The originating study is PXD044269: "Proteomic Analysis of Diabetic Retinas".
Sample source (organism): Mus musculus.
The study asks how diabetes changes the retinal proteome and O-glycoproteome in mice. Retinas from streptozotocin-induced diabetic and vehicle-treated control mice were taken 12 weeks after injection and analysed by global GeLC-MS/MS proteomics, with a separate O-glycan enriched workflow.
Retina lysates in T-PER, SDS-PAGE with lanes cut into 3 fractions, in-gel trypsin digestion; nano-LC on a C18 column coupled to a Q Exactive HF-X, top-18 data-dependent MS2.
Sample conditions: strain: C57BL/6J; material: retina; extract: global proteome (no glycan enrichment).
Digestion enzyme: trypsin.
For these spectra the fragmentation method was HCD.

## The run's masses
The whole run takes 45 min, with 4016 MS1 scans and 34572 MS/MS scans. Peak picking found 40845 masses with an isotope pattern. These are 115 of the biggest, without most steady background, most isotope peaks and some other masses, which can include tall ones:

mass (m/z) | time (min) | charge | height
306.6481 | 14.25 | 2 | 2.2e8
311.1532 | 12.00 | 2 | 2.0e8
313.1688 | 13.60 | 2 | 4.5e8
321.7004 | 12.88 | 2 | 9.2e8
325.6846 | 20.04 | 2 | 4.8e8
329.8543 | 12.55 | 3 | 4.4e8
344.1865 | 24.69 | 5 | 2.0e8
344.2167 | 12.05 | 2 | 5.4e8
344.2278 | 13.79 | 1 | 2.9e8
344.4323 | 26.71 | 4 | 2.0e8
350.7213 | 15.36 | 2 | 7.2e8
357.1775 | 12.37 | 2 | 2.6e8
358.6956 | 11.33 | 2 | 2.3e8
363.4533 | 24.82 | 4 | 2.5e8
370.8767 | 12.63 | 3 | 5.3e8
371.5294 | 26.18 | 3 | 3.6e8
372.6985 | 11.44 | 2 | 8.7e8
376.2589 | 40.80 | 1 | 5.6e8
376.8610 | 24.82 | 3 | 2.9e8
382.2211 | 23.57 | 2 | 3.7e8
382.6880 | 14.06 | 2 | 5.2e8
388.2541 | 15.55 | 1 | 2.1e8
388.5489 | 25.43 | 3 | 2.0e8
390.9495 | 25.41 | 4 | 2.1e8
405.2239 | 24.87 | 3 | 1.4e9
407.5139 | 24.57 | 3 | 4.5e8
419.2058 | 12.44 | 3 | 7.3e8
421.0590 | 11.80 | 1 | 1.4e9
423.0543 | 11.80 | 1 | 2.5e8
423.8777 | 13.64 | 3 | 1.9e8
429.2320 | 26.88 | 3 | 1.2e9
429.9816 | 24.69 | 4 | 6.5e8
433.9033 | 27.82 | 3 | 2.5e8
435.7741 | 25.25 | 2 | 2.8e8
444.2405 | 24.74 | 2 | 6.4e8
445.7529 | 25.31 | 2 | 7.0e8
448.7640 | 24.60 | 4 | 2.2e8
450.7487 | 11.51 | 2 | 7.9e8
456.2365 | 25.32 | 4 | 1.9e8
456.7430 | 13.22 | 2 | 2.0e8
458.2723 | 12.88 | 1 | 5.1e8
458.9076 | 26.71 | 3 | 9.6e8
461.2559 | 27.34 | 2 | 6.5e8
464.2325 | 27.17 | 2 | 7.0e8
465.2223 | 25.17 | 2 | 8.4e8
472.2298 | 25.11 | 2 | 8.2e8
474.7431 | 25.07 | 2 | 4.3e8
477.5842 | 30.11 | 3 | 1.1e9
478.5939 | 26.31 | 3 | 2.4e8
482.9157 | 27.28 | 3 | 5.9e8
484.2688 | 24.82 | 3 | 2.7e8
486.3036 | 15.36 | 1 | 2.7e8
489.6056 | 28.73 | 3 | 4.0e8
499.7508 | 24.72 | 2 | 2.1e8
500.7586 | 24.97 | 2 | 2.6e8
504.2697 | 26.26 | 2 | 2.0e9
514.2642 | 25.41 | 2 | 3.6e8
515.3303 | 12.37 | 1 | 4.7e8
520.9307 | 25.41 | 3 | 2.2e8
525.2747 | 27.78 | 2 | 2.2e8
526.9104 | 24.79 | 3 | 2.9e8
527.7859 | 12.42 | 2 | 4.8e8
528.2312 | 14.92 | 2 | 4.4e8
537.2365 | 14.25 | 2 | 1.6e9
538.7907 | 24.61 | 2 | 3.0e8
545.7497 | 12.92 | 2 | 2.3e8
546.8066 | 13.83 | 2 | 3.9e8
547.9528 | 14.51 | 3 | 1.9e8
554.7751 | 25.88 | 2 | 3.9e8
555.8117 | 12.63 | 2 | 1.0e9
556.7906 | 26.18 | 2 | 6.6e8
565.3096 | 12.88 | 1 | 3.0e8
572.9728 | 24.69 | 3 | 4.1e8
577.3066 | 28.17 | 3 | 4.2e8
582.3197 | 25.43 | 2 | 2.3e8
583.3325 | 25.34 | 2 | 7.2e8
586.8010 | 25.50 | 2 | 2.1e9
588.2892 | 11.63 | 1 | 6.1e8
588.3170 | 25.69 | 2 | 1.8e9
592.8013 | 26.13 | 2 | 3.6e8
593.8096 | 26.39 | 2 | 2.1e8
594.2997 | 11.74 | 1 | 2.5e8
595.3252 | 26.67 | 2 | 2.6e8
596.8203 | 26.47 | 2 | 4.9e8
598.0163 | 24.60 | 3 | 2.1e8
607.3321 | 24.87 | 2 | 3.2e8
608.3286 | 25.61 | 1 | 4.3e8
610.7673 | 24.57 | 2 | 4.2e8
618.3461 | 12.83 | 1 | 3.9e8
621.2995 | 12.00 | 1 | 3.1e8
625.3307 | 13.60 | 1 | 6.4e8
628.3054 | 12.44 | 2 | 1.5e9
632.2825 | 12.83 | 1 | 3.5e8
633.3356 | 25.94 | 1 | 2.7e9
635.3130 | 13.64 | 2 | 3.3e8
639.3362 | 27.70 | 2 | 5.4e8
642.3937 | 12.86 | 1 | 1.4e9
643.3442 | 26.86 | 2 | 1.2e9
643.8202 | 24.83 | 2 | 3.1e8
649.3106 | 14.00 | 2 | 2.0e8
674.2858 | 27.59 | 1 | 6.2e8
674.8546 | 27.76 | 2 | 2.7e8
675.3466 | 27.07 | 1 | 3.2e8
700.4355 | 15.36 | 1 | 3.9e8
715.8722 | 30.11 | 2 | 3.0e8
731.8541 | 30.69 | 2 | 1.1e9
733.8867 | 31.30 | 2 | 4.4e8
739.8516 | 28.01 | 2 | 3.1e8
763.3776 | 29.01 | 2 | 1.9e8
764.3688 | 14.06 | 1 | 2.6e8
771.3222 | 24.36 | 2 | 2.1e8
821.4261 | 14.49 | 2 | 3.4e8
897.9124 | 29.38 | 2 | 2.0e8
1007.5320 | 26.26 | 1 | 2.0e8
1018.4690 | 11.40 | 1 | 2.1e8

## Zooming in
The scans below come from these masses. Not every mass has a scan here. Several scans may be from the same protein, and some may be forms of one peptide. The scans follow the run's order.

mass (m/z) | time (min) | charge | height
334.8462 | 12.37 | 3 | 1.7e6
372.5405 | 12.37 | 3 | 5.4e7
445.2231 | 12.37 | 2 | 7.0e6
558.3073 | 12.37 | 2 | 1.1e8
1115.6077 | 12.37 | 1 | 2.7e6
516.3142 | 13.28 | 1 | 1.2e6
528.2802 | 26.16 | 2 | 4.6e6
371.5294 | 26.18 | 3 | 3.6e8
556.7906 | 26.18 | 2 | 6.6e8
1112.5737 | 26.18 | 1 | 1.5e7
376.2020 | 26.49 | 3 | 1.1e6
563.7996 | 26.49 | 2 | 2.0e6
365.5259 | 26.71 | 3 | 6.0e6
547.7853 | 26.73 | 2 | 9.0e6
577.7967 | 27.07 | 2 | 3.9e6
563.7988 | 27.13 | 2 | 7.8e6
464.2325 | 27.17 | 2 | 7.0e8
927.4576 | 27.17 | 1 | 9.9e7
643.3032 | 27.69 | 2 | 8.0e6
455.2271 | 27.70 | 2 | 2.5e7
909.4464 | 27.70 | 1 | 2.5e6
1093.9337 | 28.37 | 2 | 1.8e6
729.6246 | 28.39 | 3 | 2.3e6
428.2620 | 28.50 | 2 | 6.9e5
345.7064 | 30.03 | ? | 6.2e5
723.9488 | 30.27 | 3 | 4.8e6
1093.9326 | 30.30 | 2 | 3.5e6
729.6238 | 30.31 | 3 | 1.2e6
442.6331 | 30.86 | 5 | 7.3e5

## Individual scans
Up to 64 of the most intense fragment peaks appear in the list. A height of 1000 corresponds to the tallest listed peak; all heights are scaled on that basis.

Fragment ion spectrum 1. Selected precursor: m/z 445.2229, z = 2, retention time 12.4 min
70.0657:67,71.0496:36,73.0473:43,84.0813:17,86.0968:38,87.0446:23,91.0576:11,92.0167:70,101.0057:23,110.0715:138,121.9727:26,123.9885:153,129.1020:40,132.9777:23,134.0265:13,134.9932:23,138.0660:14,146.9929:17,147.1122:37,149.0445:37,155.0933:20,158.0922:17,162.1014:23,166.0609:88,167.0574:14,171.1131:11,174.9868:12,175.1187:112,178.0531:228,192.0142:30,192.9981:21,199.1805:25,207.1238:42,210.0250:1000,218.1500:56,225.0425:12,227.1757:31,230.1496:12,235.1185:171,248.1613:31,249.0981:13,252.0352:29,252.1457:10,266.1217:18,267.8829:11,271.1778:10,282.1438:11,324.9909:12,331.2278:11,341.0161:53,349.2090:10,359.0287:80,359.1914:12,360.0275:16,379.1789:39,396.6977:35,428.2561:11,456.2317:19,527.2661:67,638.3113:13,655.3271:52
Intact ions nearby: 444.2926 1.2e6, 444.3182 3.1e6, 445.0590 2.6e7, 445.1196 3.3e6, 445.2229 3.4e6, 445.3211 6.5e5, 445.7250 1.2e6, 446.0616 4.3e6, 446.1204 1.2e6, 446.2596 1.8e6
Ion assignments: 235.1185 (b2); 110.0715 (H immonium); 175.1187 (y1); 70.0657 (P immonium); 527.2661 (y5); 655.3271 (y6); 207.1238 (a2); 396.6977 (y7++); 456.2317 (y4); 158.0922 (y1-NH3)
Peptide call: PHQAGSHR
ID confidence: confident, 99%
Source protein: a variant or close relative of Gamma-crystallin C (Crygc, Q61597)

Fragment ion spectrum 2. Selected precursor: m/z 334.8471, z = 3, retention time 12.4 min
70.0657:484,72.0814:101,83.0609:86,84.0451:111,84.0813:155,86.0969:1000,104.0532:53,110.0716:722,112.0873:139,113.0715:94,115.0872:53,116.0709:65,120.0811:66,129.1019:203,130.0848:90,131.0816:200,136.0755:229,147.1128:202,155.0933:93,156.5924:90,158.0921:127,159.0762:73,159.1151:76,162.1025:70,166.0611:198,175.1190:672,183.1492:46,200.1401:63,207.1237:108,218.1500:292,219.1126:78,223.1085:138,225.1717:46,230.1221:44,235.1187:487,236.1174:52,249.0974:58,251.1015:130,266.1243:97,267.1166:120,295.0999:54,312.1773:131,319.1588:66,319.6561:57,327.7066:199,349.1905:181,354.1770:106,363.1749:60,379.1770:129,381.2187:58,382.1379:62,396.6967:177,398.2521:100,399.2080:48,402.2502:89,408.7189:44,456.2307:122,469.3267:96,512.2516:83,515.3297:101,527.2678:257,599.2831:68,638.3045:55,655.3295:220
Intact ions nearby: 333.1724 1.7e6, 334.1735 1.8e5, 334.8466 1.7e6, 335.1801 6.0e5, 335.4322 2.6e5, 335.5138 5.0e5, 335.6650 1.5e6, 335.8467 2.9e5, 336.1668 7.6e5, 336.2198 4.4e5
Relative to scan 1, the neutral mass is about 113.09 Da heavier. The two peak together, so the shorter may have broken off the longer in the ion source. Shared peaks include that scan's y1, y4, y5, y6 and y7++.
Ion assignments: 86.0969 (L/I immonium); 110.0716 (H immonium); 175.1190 (y1); 235.1187 (internal-PH); 70.0657 (P immonium); 527.2678 (y5); 655.3295 (y6); 396.6967 (y7++); 112.0873 (R-NH3 immonium); 312.1773 (y2); 158.0921 (y1-NH3); 456.2307 (y4); 84.0451 (Q-NH3 immonium); 207.1237 (internal-PH-CO); 266.1243 (internal-HQ); 156.5924 (y2++); 219.1126 (y6+++); 319.1588 (y6-H2O++); 363.1749 (internal-PHQ); 319.6561 (y6-NH3++); 638.3045 (y6-NH3); 399.2080 (y3); 183.1492 (a2); 230.1221 (b4-NH3++)
Peptide call: IPHQAGSHR
ID confidence: confident, 99%
Source protein: a variant or close relative of Gamma-crystallin C (Crygc, Q61597)

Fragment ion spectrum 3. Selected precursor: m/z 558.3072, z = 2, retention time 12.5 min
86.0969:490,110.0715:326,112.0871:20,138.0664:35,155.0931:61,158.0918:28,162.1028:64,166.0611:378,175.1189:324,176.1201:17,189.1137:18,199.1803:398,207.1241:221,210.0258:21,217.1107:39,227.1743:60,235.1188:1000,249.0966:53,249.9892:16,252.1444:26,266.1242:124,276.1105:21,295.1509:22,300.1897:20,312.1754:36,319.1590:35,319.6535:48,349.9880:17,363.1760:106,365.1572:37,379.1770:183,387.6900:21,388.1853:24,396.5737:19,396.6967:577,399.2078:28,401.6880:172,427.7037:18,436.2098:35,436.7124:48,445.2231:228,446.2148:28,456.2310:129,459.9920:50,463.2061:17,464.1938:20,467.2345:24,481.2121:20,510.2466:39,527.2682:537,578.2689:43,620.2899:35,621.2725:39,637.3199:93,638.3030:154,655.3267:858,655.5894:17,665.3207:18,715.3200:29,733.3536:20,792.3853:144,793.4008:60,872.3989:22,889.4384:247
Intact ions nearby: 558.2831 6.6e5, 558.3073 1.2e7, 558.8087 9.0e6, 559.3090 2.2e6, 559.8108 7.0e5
Relative to scan 2, this peptide measures about 113.08 Da heavier. The two peak together, so the shorter may have broken off the longer in the ion source. Shared peaks include scan 2's y1, y2, y3, y4, y5, y6 and y7++.
Ion assignments: 235.1188 (internal-PH); 655.3267 (y6); 396.6967 (y7++); 527.2682 (y5); 86.0969 (L/I immonium); 199.1803 (a2); 110.0715 (H immonium); 175.1189 (y1); 889.4384 (y8); 445.2231 (y8++); 207.1241 (internal-PH-CO); 638.3030 (y6-NH3); 792.3853 (y7); 456.2310 (y4); 266.1242 (internal-HQ); 363.1760 (internal-PHQ); 637.3199 (y6-H2O); 227.1743 (b2); 319.6535 (y6-NH3++); 436.7124 (y8-NH3++); 578.2689 (internal-PHQAGS); 510.2466 (y5-NH3); 312.1754 (y2); 319.1590 (y6-H2O++); 399.2078 (y3); 158.0918 (y1-NH3); 388.1853 (y7-NH3++); 295.1509 (y2-NH3); 387.6900 (y7-H2O++); 112.0871 (R-NH3 immonium); 176.1201 (y1 iso1)
Peptide call: LIPHQAGSHR
ID confidence: confident, 99%
Source protein: a variant or close relative of Gamma-crystallin C (Crygc, Q61597)

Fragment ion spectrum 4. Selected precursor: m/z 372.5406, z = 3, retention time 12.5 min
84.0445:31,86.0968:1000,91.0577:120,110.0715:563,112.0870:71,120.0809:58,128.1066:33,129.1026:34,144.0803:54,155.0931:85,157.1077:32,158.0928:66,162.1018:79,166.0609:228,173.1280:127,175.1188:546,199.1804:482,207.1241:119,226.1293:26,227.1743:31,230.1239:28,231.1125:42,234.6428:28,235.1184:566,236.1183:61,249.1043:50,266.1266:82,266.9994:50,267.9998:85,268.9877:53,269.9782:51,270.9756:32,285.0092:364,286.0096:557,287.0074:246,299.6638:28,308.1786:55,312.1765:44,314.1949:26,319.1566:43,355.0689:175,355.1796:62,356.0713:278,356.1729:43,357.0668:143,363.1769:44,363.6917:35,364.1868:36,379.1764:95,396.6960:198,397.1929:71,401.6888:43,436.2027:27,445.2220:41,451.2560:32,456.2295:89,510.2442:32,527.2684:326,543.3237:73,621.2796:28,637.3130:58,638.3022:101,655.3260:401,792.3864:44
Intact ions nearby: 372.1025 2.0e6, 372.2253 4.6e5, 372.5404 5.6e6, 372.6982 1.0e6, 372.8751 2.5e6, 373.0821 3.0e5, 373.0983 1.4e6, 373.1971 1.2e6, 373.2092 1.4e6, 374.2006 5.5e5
The same neutral mass as scan 3, at another charge and at about the same time. The peaks in common include scan 3's y1, y2, y4, y5, y6, y7, y7++ and y8++.
Ion assignments: 86.0968 (L/I immonium); 235.1184 (internal-PH); 110.0715 (H immonium); 175.1188 (y1); 199.1804 (a2); 655.3260 (y6); 527.2684 (y5); 396.6960 (y7++); 207.1241 (internal-PH-CO); 638.3022 (y6-NH3); 456.2295 (y4); 266.1266 (internal-HQ); 112.0870 (R-NH3 immonium); 158.0928 (y1-NH3); 637.3130 (y6-H2O); 312.1765 (y2); 363.1769 (internal-PHQ); 792.3864 (y7); 445.2220 (y8++); 157.1077 (y1-H2O); 510.2442 (y5-NH3); 84.0445 (Q-NH3 immonium); 227.1743 (b2)
Peptide call: LIPHQAGSHR
ID confidence: confident, 99%
Source protein: a variant or close relative of Gamma-crystallin C (Crygc, Q61597)

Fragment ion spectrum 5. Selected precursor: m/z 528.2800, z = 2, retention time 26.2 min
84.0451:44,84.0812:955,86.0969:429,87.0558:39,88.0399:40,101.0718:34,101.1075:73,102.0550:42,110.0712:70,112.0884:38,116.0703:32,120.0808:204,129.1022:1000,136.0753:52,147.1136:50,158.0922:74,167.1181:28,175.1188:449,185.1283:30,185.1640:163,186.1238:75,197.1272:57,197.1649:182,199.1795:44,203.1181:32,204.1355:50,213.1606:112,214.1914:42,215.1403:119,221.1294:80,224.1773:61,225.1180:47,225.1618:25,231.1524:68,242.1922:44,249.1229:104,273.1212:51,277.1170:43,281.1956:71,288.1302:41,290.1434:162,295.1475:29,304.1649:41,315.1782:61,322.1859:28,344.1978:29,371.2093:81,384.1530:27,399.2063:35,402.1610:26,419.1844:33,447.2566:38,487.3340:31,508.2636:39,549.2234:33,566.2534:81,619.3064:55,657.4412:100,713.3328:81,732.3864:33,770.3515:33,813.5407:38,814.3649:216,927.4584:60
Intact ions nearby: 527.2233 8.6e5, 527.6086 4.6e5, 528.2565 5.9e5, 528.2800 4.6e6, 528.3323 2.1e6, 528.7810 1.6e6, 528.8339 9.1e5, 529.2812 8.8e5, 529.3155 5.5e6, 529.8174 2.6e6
Ion assignments: 84.0812 (K-NH3 immonium); 175.1188 (y1); 86.0969 (L/I immonium); 814.3649 (y6); 120.0808 (F immonium); 290.1434 (y2); 713.3328 (y5); 566.2534 (y4); 158.0922 (y1-NH3); 101.1075 (a1); 224.1773 (b2-H2O); 927.4584 (y7); 273.1212 (y2-NH3); 84.0451 (E-H2O immonium); 102.0550 (E immonium); 214.1914 (a2); 88.0399 (D immonium); 549.2234 (y4-NH3); 419.1844 (y3); 402.1610 (y3-NH3); 225.1618 (b2-NH3)
Peptide call: KITFFEDR
ID confidence: confident, 99%
Source protein: Gamma-crystallin C (Crygc, Q61597) (or a close relative)

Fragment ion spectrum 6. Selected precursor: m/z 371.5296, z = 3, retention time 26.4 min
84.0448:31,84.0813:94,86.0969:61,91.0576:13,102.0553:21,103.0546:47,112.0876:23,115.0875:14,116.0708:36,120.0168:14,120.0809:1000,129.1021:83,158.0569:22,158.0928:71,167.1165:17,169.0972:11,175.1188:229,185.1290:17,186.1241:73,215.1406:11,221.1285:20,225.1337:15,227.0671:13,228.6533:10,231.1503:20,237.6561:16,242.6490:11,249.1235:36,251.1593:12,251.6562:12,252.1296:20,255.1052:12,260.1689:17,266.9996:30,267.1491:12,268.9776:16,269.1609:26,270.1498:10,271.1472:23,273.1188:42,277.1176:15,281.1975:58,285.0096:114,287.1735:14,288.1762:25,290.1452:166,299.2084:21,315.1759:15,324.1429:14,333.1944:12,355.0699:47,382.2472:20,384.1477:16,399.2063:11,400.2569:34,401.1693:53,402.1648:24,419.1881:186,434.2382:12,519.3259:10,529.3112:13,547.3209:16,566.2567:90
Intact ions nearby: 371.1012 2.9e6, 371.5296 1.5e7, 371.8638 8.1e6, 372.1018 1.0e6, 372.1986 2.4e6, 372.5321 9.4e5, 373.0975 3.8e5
Relative to scan 5, this peptide measures about 57.02 Da heavier. The two peak together, so the shorter may have broken off the longer in the ion source. The peaks in common include that scan's y1, y2, y3 and y4.
Ion assignments: 120.0809 (F immonium); 175.1188 (y1); 419.1881 (y3); 290.1452 (y2); 84.0813 (K-NH3 immonium); 566.2567 (y4); 186.1241 (b2); 158.0928 (y1-NH3); 86.0969 (L/I immonium); 281.1975 (b3-H2O); 273.1188 (y2-NH3); 249.1235 (internal-TF); 400.2569 (b4); 84.0448 (E-H2O immonium); 402.1648 (y3-NH3); 112.0876 (R-NH3 immonium); 102.0553 (E immonium); 299.2084 (b3); 382.2472 (b4-H2O); 221.1285 (internal-TF-CO); 547.3209 (b5); 277.1176 (internal-FE); 529.3112 (b5-H2O); 215.1406 (internal-IT); 169.0972 (b2-NH3); 519.3259 (a5)
Peptide call: GKITFFEDR
ID confidence: confident, 99%
Source protein: Gamma-crystallin C (Crygc, Q61597) (or a close relative)

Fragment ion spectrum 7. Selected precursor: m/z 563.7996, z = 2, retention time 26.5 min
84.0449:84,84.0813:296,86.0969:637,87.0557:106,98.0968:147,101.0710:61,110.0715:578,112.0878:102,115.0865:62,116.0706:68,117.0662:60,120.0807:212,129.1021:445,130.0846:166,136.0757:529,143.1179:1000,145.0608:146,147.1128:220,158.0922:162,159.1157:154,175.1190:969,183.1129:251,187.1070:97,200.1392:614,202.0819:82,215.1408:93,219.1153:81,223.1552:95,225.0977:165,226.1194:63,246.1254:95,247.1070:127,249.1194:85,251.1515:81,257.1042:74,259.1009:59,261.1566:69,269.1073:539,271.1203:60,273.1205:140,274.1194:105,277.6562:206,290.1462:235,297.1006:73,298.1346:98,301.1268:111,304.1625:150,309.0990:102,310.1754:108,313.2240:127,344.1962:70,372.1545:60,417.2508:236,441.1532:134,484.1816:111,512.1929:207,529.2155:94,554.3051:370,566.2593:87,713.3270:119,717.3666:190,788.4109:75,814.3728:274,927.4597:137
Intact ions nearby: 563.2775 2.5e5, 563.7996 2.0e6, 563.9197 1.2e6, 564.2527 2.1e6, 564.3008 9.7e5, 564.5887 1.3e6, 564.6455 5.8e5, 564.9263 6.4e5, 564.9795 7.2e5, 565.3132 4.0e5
Against scan 6, this peptide measures about 14.02 Da heavier. Shared peaks include that scan's y1, y2 and y4. Shifted by that mass: scan 6's b2 to 200.1392, b3 to 313.2240.
Ion assignments: 175.1190 (y1); 86.0969 (L/I immonium); 200.1392 (b2); 814.3728 (y6); 183.1129 (b2-NH3); 290.1462 (y2); 120.0807 (F immonium); 158.0922 (y1-NH3); 273.1205 (y2-NH3); 927.4597 (y7); 313.2240 (b3); 713.3270 (y5); 112.0878 (R-NH3 immonium); 566.2593 (y4); 84.0449 (E-H2O immonium)
Peptide call: GK[+14.0157]ITFFEDR
ID confidence: probable, 90%
Source protein: Gamma-crystallin C (Crygc, Q61597) (or a close relative)

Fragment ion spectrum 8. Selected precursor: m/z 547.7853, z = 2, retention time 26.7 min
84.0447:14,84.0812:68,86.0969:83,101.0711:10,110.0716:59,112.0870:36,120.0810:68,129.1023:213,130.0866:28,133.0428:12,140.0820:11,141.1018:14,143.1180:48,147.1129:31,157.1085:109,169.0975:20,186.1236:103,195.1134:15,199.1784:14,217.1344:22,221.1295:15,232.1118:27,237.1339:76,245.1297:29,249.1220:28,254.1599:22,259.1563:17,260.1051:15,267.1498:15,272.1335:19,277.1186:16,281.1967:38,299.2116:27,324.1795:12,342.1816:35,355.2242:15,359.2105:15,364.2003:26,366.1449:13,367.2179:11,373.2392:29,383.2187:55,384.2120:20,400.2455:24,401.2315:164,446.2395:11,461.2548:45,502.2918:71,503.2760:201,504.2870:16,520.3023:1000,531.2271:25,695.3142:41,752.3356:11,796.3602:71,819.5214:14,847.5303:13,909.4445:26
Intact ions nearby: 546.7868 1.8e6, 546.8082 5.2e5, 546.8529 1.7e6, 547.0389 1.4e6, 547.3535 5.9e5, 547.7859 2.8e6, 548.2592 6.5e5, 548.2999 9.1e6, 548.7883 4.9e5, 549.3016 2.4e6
Ion assignments: none made
Peptide call: no reliable match

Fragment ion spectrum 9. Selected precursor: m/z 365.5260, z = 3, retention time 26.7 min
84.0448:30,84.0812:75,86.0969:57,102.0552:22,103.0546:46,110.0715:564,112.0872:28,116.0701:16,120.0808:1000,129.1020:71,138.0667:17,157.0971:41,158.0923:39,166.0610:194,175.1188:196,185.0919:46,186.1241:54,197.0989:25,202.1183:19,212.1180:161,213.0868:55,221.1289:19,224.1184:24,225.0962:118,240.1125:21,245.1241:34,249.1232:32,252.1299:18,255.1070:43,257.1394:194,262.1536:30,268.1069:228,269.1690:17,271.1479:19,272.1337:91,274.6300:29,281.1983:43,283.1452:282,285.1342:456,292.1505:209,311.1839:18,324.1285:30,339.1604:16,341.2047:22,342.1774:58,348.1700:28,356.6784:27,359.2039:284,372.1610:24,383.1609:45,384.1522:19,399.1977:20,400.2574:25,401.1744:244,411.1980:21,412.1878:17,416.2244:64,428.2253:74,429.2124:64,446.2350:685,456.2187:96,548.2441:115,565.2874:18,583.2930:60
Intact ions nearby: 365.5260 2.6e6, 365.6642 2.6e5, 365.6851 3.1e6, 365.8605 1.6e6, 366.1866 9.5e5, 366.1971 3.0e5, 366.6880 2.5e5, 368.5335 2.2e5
Compared with scan 6, this peptide measures about 18.01 Da lighter. The peaks in common include scan 6's b2, b4 and y1. Moved by the same mass: that scan's y2 to 272.1337, y3 to 401.1744, y4 to 548.2441.
Ion assignments: 120.0808 (F immonium); 401.1744 (y3); 175.1188 (y1); 548.2441 (y4); 272.1337 (y2); 84.0812 (K-NH3 immonium); 86.0969 (L/I immonium); 186.1241 (b2); 383.1609 (y3-H2O); 255.1070 (y2-NH3); 281.1983 (b3-H2O); 158.0923 (y1-NH3); 84.0448 (E-H2O immonium); 274.6300 (y4++); 112.0872 (R-NH3 immonium); 400.2574 (b4); 102.0552 (E immonium); 384.1522 (y3-NH3); 339.1604 (y5-H2O++)
Peptide call: GKITFFED[-18.0106]R
ID confidence: probable, 90%
Source protein: Gamma-crystallin C (Crygc, Q61597) (or a close relative)

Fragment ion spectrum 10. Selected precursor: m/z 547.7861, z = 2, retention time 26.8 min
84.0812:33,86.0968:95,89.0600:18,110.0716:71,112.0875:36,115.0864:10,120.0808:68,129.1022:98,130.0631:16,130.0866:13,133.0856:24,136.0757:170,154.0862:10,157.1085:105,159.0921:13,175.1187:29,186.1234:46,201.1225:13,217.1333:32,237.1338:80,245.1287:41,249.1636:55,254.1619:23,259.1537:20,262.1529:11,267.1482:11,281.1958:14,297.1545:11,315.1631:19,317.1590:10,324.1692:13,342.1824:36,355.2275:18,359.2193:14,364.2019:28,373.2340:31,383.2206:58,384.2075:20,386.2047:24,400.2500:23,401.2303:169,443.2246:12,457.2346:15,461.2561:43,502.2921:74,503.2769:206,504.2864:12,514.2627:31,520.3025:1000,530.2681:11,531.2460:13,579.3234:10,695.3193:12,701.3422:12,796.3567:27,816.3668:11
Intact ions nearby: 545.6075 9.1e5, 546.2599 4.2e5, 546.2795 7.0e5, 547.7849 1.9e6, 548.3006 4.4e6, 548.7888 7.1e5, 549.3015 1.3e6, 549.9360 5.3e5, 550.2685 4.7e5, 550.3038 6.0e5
Ion assignments: 157.1085 (y1-H2O); 86.0968 (L/I immonium); 120.0808 (F immonium); 186.1234 (b2); 112.0875 (R-NH3 immonium); 84.0812 (K-NH3 immonium); 175.1187 (y1); 796.3567 (y6); 400.2500 (b4); 281.1958 (b3-H2O); 695.3193 (y5)
Peptide call: GKITFFED[-18.0106]R
ID confidence: unlikely, 20%
Runners-up: GKITFFE[-18.0106]DR - unlikely, 10%; something unlisted - likely, 70%
Source protein: Gamma-crystallin C (Crygc, Q61597) (or a close relative), if the peptide is right

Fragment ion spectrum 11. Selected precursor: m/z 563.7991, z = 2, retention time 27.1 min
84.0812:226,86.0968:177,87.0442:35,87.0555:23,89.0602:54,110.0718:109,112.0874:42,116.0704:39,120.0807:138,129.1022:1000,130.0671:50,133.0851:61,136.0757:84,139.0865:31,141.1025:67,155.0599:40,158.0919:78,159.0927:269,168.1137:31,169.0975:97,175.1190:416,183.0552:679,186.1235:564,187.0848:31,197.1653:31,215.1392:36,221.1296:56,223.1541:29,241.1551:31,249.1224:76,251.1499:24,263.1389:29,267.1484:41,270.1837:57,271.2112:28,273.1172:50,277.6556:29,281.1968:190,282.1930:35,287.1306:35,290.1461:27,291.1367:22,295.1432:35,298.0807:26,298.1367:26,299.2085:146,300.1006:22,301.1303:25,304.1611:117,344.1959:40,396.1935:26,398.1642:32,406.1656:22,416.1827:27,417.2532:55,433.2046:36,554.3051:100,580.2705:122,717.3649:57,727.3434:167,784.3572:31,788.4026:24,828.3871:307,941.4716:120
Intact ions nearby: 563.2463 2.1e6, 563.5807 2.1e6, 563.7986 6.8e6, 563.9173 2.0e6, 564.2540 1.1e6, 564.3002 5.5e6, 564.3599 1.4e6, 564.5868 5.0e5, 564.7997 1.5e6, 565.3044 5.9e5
Ion assignments: none made
Peptide call: unknown

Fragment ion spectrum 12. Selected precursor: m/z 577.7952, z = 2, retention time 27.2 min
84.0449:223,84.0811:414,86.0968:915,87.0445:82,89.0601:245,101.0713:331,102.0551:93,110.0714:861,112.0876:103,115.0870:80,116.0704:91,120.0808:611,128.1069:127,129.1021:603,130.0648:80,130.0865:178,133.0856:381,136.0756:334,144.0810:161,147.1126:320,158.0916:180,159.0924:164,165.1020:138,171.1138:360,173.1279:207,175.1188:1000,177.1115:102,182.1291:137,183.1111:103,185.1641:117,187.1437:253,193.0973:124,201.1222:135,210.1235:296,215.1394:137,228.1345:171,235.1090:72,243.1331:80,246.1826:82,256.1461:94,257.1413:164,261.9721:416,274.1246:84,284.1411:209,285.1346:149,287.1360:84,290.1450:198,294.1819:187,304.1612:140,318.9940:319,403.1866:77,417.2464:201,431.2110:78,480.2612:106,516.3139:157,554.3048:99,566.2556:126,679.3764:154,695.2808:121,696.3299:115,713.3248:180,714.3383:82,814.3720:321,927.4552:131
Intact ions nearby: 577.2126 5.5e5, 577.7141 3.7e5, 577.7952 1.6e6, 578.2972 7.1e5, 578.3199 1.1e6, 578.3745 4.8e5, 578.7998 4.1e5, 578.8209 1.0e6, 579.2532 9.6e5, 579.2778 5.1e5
Against scan 6, this peptide measures about 42.01 Da heavier. Shared peaks include that scan's y1, y2 and y4. Moved by the same mass: that scan's b2 to 228.1345.
Ion assignments: 175.1188 (y1); 86.0968 (L/I immonium); 120.0808 (F immonium); 84.0811 (K-NH3 immonium); 814.3720 (y6); 210.1235 (b2-H2O); 84.0449 (E-H2O immonium); 290.1450 (y2); 158.0916 (y1-NH3); 713.3248 (y5); 228.1345 (b2); 927.4552 (y7); 566.2556 (y4); 112.0876 (R-NH3 immonium); 102.0551 (E immonium)
Peptide call: [+42.0106]-GKITFFEDR
ID confidence: confident, 98%
Source protein: Gamma-crystallin C (Crygc, Q61597) (or a close relative)

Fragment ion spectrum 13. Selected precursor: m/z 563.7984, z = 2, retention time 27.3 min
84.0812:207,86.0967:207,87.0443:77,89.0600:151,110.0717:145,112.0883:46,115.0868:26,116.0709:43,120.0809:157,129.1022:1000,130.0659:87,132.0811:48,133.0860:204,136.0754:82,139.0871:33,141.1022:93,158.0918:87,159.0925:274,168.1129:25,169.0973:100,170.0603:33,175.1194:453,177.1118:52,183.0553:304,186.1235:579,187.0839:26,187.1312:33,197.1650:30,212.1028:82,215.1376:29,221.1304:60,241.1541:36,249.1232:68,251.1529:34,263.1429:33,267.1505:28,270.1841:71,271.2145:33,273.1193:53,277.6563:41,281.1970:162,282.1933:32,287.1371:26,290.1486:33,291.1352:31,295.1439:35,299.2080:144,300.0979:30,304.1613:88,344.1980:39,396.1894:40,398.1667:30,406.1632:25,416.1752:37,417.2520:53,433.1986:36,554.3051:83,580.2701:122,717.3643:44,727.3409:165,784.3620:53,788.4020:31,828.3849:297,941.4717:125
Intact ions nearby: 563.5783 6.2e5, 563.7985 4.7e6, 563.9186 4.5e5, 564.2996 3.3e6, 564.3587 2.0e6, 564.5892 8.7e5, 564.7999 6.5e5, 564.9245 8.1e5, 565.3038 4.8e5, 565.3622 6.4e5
Ion assignments: none made
Peptide call: unknown

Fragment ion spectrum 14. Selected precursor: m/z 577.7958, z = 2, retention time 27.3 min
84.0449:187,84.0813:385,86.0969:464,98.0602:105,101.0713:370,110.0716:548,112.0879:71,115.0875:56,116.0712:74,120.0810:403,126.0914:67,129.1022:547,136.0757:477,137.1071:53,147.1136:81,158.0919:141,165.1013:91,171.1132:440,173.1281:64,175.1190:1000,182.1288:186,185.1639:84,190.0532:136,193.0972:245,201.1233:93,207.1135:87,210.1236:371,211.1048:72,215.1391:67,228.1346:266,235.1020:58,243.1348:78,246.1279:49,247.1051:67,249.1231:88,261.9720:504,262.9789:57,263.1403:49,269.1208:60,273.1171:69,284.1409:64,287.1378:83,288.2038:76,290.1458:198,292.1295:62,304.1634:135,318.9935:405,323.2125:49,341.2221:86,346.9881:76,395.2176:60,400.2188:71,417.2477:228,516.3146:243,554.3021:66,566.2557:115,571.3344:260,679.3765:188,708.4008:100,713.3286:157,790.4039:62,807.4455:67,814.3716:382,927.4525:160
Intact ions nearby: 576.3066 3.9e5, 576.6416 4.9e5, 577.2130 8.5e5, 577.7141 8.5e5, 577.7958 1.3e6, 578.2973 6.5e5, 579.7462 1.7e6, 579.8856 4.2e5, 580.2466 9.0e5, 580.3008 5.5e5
The same precursor as scan 12 and at about the same time. Shared peaks include that scan's b2, y1, y2, y4, y5, y6 and y7.
Ion assignments: 175.1190 (y1); 86.0969 (L/I immonium); 120.0810 (F immonium); 84.0813 (K-NH3 immonium); 814.3716 (y6); 210.1236 (b2-H2O); 228.1346 (b2); 290.1458 (y2); 84.0449 (E-H2O immonium); 927.4525 (y7); 713.3286 (y5); 158.0919 (y1-NH3); 566.2557 (y4); 341.2221 (b3); 211.1048 (b2-NH3); 112.0879 (R-NH3 immonium); 273.1171 (y2-NH3); 323.2125 (b3-H2O)
Peptide call: [+42.0106]-GKITFFEDR
ID confidence: confident, 99%
Source protein: Gamma-crystallin C (Crygc, Q61597) (or a close relative)

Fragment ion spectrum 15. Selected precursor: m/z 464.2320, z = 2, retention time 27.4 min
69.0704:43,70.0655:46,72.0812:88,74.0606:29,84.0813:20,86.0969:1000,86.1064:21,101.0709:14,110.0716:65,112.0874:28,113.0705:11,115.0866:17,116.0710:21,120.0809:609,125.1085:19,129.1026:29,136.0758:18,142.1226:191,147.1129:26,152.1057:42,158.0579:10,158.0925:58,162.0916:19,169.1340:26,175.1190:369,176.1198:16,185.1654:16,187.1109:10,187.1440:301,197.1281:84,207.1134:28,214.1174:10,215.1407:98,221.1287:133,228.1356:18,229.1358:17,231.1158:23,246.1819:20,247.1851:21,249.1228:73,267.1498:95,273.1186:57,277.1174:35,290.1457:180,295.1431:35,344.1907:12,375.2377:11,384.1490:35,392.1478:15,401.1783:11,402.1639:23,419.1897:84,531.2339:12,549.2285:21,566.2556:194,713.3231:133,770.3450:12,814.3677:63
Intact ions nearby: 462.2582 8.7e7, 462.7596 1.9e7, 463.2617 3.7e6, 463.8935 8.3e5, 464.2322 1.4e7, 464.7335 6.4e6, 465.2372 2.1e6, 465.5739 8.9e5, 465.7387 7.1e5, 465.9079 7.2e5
Compared with scan 5, this peptide measures about 128.10 Da lighter. Shared peaks include scan 5's y1, y2, y3, y4, y5 and y6.
Ion assignments: 86.0969 (L/I immonium); 120.0809 (F immonium); 175.1190 (y1); 187.1440 (a2); 566.2556 (y4); 290.1457 (y2); 221.1287 (internal-TF-CO); 713.3231 (y5); 215.1407 (b2); 267.1498 (internal-FF-CO); 419.1897 (y3); 197.1281 (b2-H2O); 249.1228 (internal-TF); 814.3677 (y6); 158.0925 (y1-NH3); 273.1186 (y2-NH3); 295.1431 (internal-FF); 277.1174 (internal-FE); 74.0606 (T immonium); 112.0874 (R-NH3 immonium); 402.1639 (y3-NH3); 549.2285 (y4-NH3); 392.1478 (internal-FED); 344.1907 (b3-H2O); 401.1783 (y3-H2O)
Peptide call: ITFFEDR
ID confidence: confident, 99%
Source protein: Gamma-crystallin C (Crygc, Q61597) (or a close relative)

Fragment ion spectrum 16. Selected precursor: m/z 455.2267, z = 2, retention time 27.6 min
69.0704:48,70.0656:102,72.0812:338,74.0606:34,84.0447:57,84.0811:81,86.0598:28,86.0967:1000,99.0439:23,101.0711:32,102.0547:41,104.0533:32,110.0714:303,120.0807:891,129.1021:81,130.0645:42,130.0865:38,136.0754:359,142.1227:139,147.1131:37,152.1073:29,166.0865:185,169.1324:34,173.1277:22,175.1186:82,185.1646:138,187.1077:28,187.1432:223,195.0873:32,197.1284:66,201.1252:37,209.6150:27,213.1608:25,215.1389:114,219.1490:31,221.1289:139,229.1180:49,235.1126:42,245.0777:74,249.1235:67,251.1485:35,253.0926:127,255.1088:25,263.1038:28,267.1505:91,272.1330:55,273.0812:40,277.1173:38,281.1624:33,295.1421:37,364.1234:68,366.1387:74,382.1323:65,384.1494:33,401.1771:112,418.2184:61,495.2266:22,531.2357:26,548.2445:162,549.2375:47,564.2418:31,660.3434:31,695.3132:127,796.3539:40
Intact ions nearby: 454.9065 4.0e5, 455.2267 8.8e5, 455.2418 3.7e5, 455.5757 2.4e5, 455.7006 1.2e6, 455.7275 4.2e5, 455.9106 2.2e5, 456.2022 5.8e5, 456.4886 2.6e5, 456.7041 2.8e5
Relative to scan 15, the neutral mass is about 18.01 Da lighter. The peaks in common include that scan's b2 and y1. Shifted by that mass: that scan's y2 to 272.1330, y3 to 401.1771, y4 to 548.2445, y5 to 695.3132, y6 to 796.3539.
Ion assignments: 86.0967 (L/I immonium); 120.0807 (F immonium); 187.1432 (a2); 548.2445 (y4); 221.1289 (internal-TF-CO); 695.3132 (y5); 215.1389 (b2); 401.1771 (y3); 267.1505 (internal-FF-CO); 175.1186 (y1); 249.1235 (internal-TF); 197.1284 (b2-H2O); 84.0447 (E-H2O immonium); 272.1330 (y2); 102.0547 (E immonium); 796.3539 (y6); 277.1173 (internal-FE); 295.1421 (internal-FF); 74.0606 (T immonium); 384.1494 (y3-NH3); 255.1088 (y2-NH3)
Peptide call: ITFFED[-18.0106]R
ID confidence: probable, 90%
Source protein: Gamma-crystallin C (Crygc, Q61597) (or a close relative)

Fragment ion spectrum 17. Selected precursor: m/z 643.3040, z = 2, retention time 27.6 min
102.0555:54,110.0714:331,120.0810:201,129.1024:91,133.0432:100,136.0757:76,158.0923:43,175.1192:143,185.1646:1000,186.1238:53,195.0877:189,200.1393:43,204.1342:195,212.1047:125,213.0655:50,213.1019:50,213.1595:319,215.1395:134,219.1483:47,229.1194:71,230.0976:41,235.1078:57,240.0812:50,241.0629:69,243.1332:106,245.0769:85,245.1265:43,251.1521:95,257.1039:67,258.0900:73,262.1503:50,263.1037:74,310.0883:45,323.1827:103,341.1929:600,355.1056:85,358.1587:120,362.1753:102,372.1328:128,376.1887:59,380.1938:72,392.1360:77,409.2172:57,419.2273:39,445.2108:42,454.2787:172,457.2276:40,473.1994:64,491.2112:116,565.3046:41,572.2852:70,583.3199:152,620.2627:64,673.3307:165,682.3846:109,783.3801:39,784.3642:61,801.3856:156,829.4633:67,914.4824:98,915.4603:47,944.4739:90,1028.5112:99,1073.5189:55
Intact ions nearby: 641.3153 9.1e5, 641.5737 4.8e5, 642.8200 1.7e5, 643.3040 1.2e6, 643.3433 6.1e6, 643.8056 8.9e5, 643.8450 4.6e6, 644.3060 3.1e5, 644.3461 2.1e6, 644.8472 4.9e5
Ion assignments: 120.0810 (F immonium); 673.3307 (y5); 801.3856 (y6); 175.1192 (y1); 372.1328 (b3); 133.0432 (a1); 1028.5112 (y8); 914.4824 (y7); 355.1056 (b3-NH3); 136.0757 (Y immonium); 258.0900 (b2); 572.2852 (y4); 784.3642 (y6-NH3); 409.2172 (y3); 240.0812 (b2-H2O); 262.1503 (y2); 245.1265 (y2-NH3); 158.0923 (y1-NH3); 230.0976 (a2); 783.3801 (y6-H2O)
Peptide call: C[+57.0215]PNLQTYFSR
ID confidence: confident, 99%
Source protein: Gamma-crystallin C (Crygc, Q61597) (or a close relative)

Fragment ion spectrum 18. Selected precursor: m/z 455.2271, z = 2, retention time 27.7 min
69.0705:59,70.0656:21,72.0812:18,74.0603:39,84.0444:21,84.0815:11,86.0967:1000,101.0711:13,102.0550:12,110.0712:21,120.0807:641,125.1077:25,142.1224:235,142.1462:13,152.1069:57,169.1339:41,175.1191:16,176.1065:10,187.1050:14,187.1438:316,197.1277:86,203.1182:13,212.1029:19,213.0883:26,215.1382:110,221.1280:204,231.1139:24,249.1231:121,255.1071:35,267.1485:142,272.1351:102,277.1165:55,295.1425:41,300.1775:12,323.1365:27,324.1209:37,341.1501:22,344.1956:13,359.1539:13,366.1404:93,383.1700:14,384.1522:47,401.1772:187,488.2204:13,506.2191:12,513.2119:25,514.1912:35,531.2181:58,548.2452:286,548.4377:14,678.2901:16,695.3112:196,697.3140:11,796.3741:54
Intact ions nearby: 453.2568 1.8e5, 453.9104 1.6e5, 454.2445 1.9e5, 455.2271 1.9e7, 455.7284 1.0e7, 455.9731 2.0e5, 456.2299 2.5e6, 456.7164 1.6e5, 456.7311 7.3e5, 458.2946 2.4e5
Same precursor as scan 16 and at about the same time. Shared peaks include scan 16's b2, y1, y2, y3, y4 and y5.
Ion assignments: 86.0967 (L/I immonium); 120.0807 (F immonium); 187.1438 (a2); 548.2452 (y4); 221.1280 (internal-TF-CO); 695.3112 (y5); 401.1772 (y3); 267.1485 (internal-FF-CO); 249.1231 (internal-TF); 215.1382 (b2); 272.1351 (y2); 197.1277 (b2-H2O); 531.2181 (y4-NH3); 277.1165 (internal-FE); 384.1522 (y3-NH3); 295.1425 (internal-FF); 74.0603 (T immonium); 255.1071 (y2-NH3); 231.1139 (internal-TF-H2O); 84.0444 (E-H2O immonium); 678.2901 (y5-NH3); 175.1191 (y1); 383.1700 (y3-H2O); 344.1956 (b3-H2O); 102.0550 (E immonium)
Peptide call: ITFFED[-18.0106]R
ID confidence: probable, 90%
Source protein: Gamma-crystallin C (Crygc, Q61597) (or a close relative)

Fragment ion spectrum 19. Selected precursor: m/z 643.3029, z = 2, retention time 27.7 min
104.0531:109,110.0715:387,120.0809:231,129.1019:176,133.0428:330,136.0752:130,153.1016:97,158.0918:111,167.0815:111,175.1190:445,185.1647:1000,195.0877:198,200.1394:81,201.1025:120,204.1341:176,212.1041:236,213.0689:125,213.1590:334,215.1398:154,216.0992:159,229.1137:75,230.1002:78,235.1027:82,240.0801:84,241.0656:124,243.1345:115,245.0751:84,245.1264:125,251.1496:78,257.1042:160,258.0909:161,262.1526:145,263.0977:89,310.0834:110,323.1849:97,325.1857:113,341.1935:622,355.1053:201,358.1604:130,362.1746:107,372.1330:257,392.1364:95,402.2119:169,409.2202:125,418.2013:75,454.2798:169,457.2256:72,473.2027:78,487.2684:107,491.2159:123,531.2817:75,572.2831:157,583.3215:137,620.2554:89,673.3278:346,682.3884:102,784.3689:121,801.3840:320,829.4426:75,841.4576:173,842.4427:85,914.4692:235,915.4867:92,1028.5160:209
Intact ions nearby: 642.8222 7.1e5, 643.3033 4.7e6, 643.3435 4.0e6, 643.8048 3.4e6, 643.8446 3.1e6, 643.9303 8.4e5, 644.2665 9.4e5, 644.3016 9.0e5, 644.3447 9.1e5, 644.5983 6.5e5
Same precursor as scan 17 and at about the same time. The peaks in common include scan 17's y1, y2, y3, y4, y5, y6, y7 and y8.
Ion assignments: 175.1190 (y1); 673.3278 (y5); 133.0428 (a1); 801.3840 (y6); 372.1330 (b3); 914.4692 (y7); 120.0809 (F immonium); 1028.5160 (y8); 355.1053 (b3-NH3); 258.0909 (b2); 572.2831 (y4); 262.1526 (y2); 136.0752 (Y immonium); 245.1264 (y2-NH3); 409.2202 (y3); 784.3689 (y6-NH3); 325.1857 (internal-PNL); 158.0918 (y1-NH3); 240.0801 (b2-H2O)
Peptide call: C[+57.0215]PNLQTYFSR
ID confidence: confident, 99%
Source protein: Gamma-crystallin C (Crygc, Q61597) (or a close relative)

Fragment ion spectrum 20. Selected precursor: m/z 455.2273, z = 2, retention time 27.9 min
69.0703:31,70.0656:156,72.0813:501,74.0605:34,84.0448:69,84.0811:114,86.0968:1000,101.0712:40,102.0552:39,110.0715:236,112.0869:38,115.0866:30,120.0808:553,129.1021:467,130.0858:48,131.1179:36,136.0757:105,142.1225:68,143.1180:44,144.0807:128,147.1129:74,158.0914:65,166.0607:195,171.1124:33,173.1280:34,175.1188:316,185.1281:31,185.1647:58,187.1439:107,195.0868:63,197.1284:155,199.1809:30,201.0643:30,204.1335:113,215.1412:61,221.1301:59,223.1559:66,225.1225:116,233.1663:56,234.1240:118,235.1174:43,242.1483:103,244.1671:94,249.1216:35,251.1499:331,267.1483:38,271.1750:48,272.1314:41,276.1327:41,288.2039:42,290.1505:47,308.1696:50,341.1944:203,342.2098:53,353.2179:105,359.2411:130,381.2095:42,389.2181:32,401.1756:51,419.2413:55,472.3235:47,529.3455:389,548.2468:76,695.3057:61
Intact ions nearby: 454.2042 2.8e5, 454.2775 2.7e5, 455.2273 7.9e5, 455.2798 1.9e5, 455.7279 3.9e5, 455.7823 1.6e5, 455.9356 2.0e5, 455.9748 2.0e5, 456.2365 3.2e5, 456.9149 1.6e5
Ion assignments: 86.0968 (L/I immonium); 120.0808 (F immonium); 175.1188 (y1); 197.1284 (b2-H2O); 187.1439 (a2); 548.2468 (y4); 84.0448 (E-H2O immonium); 158.0914 (y1-NH3); 215.1412 (b2); 695.3057 (y5); 401.1756 (y3); 272.1314 (y2); 102.0552 (E immonium); 112.0869 (R-NH3 immonium); 74.0605 (T immonium)
Peptide call: ITFFED[-18.0106]R
ID confidence: possible, 50%
Runners-up: ITFFE[-18.0106]DR - unlikely, 25%; something unlisted - unlikely, 25%
Source protein: Gamma-crystallin C (Crygc, Q61597) (or a close relative), if the peptide is right

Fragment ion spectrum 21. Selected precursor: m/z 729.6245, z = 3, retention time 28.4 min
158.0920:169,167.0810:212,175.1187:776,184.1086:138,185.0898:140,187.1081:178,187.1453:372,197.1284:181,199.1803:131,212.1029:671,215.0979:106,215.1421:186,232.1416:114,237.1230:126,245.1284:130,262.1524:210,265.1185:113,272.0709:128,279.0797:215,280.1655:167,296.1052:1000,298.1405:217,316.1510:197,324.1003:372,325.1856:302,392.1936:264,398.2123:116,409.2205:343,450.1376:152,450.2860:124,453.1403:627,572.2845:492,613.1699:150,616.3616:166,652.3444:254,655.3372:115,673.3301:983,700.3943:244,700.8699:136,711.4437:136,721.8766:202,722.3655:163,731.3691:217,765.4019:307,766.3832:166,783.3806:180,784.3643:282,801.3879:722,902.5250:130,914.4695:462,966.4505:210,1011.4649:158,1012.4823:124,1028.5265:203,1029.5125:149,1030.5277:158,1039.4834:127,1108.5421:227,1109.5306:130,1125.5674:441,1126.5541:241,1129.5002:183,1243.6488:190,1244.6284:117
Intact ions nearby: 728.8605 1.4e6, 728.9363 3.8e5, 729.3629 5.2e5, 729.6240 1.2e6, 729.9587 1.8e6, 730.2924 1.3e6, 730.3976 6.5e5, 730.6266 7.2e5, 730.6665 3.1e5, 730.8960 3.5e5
Relative to scan 17, this peptide measures about 901.26 Da heavier. Recurring here: scan 17's y1, y2, y3, y4, y5, y6, y7 and y8.
Ion assignments: 296.1052 (a2); 673.3301 (y5); 175.1187 (y1); 801.3879 (y6); 212.1029 (internal-PN); 453.1403 (b3); 572.2845 (y4); 914.4695 (y7); 1125.5674 (y9); 324.1003 (b2); 409.2205 (y3); 325.1856 (internal-PNL); 784.3643 (y6-NH3); 392.1936 (y3-NH3); 1108.5421 (y9-NH3); 262.1524 (y2); 1028.5265 (y8); 783.3806 (y6-H2O); 158.0920 (y1-NH3); 613.1699 (b4); 184.1086 (internal-PN-CO); 245.1284 (y2-NH3); 237.1230 (internal-TY-CO); 265.1185 (internal-TY)
Peptide call: C[+57.0215]YEC[+57.0215]SSDC[+57.0215]PNLQTYFSR
ID confidence: confident, 99%
Source protein: Gamma-crystallin C (Crygc, Q61597) (or a close relative)

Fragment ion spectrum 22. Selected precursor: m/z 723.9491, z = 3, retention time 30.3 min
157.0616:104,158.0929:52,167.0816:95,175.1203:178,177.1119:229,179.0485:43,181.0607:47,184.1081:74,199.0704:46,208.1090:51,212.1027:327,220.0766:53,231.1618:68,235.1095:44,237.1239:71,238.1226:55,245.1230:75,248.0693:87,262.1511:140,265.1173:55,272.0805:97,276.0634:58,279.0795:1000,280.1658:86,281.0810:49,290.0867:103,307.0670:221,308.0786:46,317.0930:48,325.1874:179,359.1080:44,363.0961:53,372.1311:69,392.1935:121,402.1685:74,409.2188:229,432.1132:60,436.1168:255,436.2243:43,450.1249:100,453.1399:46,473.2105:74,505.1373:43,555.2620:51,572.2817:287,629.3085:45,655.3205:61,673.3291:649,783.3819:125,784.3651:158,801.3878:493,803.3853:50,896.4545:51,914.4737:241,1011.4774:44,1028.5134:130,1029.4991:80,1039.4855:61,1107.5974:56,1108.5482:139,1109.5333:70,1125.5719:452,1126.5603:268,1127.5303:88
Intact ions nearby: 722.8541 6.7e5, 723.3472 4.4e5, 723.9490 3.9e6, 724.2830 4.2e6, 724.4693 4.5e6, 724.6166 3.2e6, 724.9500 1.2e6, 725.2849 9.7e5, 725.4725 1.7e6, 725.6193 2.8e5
Ion assignments: none made
Peptide call: unknown

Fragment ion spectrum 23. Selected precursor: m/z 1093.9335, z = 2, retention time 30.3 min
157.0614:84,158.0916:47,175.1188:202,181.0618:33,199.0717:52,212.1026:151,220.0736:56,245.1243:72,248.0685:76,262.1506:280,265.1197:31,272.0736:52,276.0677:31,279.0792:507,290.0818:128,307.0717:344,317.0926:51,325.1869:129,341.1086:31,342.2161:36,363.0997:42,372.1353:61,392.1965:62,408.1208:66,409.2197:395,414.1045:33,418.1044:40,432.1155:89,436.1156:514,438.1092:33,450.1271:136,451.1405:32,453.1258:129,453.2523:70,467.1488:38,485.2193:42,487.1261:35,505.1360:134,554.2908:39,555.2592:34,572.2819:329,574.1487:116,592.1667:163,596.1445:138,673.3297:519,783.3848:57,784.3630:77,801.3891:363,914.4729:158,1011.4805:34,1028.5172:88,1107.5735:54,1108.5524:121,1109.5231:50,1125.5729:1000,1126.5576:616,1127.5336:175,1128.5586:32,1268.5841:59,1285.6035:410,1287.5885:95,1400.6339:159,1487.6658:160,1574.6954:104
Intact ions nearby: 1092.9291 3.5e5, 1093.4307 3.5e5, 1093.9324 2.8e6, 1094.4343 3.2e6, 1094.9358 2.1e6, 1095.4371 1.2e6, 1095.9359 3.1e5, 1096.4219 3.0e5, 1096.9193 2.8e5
The same neutral mass as scan 21, at another charge, but 2 min later. Shared peaks include scan 21's y2, y3, y4, y5, y6, y7, y8 and y9.
Ion assignments: 1125.5729 (y9); 673.3297 (y5); 1285.6035 (y10); 409.2197 (y3); 801.3891 (y6); 572.2819 (y4); 262.1506 (y2); 175.1188 (y1); 1487.6658 (y12); 1400.6339 (y11); 914.4729 (y7); 212.1026 (internal-PN); 450.1271 (internal-C[+57.0215]SSD); 325.1869 (internal-PNL); 290.0818 (internal-EC[+57.0215]); 1108.5524 (y9-NH3); 1574.6954 (y13); 1028.5172 (y8); 784.3630 (y6-NH3); 248.0685 (internal-C[+57.0215]S); 245.1243 (y2-NH3); 392.1965 (y3-NH3); 372.1353 (internal-C[+57.0215]PN); 1268.5841 (y10-NH3); 783.3848 (y6-H2O); 220.0736 (internal-C[+57.0215]S-CO); 1107.5735 (y9-H2O); 158.0916 (y1-NH3); 363.0997 (internal-SDC[+57.0215]); 485.2193 (internal-C[+57.0215]PNL); 554.2908 (y9-H2O++); 555.2592 (y4-NH3); 1011.4805 (y8-NH3); 265.1197 (internal-TY); 276.0677 (internal-DC[+57.0215])
Peptide call: C[+57.0215]YEC[+57.0215]SSDC[+57.0215]PNLQTYFSR
ID confidence: confident, 98%
Source protein: Gamma-crystallin C (Crygc, Q61597) (or a close relative)

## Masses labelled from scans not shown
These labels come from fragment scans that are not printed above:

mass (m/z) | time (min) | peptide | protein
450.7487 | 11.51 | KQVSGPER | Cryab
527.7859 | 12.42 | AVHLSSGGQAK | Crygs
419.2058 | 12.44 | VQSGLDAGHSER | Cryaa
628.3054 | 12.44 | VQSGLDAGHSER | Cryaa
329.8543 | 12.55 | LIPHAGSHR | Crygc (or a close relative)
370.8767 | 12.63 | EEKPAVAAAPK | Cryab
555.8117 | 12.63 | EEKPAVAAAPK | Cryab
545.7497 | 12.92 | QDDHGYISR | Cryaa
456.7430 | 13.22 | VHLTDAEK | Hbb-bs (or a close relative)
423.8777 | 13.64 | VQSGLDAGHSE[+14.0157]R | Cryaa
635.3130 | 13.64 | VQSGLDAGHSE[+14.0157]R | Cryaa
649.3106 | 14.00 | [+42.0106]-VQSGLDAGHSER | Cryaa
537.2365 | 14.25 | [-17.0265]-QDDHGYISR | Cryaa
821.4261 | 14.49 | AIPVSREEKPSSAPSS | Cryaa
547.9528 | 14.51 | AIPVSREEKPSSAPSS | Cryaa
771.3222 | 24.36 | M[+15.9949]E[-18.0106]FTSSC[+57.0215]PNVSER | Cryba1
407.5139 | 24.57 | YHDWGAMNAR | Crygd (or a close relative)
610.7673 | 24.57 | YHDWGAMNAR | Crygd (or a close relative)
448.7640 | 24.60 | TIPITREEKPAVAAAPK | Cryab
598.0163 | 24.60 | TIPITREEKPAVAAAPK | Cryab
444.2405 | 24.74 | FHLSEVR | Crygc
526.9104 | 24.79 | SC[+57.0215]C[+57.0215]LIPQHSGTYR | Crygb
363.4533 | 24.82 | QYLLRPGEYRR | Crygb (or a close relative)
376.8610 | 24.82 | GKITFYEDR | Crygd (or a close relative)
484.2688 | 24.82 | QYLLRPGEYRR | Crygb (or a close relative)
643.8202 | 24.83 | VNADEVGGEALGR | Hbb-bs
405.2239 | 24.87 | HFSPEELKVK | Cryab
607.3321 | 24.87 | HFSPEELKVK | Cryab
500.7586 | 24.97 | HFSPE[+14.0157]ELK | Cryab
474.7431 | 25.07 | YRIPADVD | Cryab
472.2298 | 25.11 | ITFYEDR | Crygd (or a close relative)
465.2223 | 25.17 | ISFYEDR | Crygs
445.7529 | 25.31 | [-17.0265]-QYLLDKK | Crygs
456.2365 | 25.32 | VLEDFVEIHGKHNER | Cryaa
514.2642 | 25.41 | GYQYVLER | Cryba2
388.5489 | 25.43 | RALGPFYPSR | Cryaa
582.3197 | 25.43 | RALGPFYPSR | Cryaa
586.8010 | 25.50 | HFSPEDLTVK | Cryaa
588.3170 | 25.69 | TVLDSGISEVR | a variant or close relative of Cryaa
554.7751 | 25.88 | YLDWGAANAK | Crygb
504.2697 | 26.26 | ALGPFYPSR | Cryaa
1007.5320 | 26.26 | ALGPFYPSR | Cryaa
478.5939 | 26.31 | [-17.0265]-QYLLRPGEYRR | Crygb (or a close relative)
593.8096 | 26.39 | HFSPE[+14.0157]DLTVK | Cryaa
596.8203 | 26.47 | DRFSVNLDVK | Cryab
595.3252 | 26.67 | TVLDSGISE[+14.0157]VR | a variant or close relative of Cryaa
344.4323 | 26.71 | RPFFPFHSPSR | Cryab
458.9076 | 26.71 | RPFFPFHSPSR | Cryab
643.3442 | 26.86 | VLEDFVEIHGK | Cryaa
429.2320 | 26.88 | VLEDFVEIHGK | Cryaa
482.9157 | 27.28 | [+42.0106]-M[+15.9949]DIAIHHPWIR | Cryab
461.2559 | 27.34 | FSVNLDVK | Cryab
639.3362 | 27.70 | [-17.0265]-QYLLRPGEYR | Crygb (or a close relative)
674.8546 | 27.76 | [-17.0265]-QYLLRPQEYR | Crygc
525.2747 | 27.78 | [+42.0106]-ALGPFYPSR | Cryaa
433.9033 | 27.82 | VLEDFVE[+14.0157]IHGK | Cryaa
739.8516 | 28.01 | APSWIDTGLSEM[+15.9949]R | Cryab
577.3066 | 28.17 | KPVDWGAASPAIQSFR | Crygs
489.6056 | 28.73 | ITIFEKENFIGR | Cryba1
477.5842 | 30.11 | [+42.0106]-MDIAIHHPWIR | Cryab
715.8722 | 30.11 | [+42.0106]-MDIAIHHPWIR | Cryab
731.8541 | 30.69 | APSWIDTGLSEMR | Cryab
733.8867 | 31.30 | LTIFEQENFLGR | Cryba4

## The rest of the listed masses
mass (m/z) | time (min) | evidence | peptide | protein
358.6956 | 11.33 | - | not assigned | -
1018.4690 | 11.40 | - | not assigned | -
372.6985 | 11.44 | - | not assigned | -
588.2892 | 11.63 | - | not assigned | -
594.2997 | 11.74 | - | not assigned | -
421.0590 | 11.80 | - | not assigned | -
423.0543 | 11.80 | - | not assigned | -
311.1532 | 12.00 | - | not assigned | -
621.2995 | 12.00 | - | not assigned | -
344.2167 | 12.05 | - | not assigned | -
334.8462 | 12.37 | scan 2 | IPHQAGSHR | a variant or close relative of Crygc
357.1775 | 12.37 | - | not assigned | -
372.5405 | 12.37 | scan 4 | LIPHQAGSHR | a variant or close relative of Crygc
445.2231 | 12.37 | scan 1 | PHQAGSHR | a variant or close relative of Crygc
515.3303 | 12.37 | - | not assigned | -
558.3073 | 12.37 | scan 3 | LIPHQAGSHR | a variant or close relative of Crygc
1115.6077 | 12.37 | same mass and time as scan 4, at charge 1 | LIPHQAGSHR | a variant or close relative of Crygc
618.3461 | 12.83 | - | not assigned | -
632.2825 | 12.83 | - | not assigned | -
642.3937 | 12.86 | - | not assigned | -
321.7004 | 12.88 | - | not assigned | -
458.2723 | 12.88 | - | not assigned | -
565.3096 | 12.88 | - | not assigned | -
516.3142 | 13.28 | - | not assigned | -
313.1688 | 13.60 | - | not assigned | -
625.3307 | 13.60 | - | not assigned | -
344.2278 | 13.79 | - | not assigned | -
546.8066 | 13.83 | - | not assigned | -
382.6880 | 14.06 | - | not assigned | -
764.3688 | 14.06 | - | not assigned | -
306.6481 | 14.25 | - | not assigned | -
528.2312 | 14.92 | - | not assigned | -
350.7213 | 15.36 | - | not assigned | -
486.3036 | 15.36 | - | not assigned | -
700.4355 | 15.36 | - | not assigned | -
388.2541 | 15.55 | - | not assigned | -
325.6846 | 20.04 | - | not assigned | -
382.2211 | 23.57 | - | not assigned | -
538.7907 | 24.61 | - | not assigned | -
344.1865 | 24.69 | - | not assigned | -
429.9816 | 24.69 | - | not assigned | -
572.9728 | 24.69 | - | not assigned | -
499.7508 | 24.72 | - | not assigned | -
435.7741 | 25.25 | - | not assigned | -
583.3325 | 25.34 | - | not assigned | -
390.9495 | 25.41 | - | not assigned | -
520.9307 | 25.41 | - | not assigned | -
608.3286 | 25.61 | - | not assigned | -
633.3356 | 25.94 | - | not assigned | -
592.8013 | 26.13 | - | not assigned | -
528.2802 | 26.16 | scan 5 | KITFFEDR | Crygc (or a close relative)
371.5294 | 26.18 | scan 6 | GKITFFEDR | Crygc (or a close relative)
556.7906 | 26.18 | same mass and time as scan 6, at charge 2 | GKITFFEDR | Crygc (or a close relative)
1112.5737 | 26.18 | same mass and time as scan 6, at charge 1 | GKITFFEDR | Crygc (or a close relative)
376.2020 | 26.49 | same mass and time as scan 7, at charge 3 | GK[+14.0157]ITFFEDR | Crygc (or a close relative)
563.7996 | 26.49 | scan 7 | GK[+14.0157]ITFFEDR | Crygc (or a close relative)
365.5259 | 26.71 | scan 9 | GKITFFED[-18.0106]R | Crygc (or a close relative)
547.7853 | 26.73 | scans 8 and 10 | GKITFFED[-18.0106]R (only a guess) | Crygc (or a close relative), if the peptide is right
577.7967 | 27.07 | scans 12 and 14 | [+42.0106]-GKITFFEDR | Crygc (or a close relative)
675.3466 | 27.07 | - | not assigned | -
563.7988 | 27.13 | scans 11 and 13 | not assigned | -
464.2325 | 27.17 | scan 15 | ITFFEDR | Crygc (or a close relative)
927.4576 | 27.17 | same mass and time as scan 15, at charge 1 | ITFFEDR | Crygc (or a close relative)
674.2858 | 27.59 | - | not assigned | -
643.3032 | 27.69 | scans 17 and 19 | C[+57.0215]PNLQTYFSR | Crygc (or a close relative)
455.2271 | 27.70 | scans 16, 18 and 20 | ITFFED[-18.0106]R | Crygc (or a close relative)
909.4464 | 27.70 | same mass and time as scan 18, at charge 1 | ITFFED[-18.0106]R | Crygc (or a close relative)
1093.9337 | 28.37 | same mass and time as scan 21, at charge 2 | C[+57.0215]YEC[+57.0215]SSDC[+57.0215]PNLQTYFSR | Crygc (or a close relative)
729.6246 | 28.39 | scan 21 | C[+57.0215]YEC[+57.0215]SSDC[+57.0215]PNLQTYFSR | Crygc (or a close relative)
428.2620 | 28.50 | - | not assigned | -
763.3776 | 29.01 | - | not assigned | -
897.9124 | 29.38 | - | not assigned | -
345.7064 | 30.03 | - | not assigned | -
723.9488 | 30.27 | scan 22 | not assigned | -
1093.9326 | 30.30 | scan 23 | C[+57.0215]YEC[+57.0215]SSDC[+57.0215]PNLQTYFSR | Crygc (or a close relative)
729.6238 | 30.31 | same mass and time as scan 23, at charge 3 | C[+57.0215]YEC[+57.0215]SSDC[+57.0215]PNLQTYFSR | Crygc (or a close relative)
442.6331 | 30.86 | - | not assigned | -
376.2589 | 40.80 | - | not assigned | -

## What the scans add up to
- Scans 1, 2, 3, 4, 5, 6, 7, 9, 12, 14, 15, 16, 17, 18, 19, 21 and 23: 8 peptides of Gamma-crystallin C (Crygc, Q61597) or of its close relatives. Scans 10 and 20 may belong here too.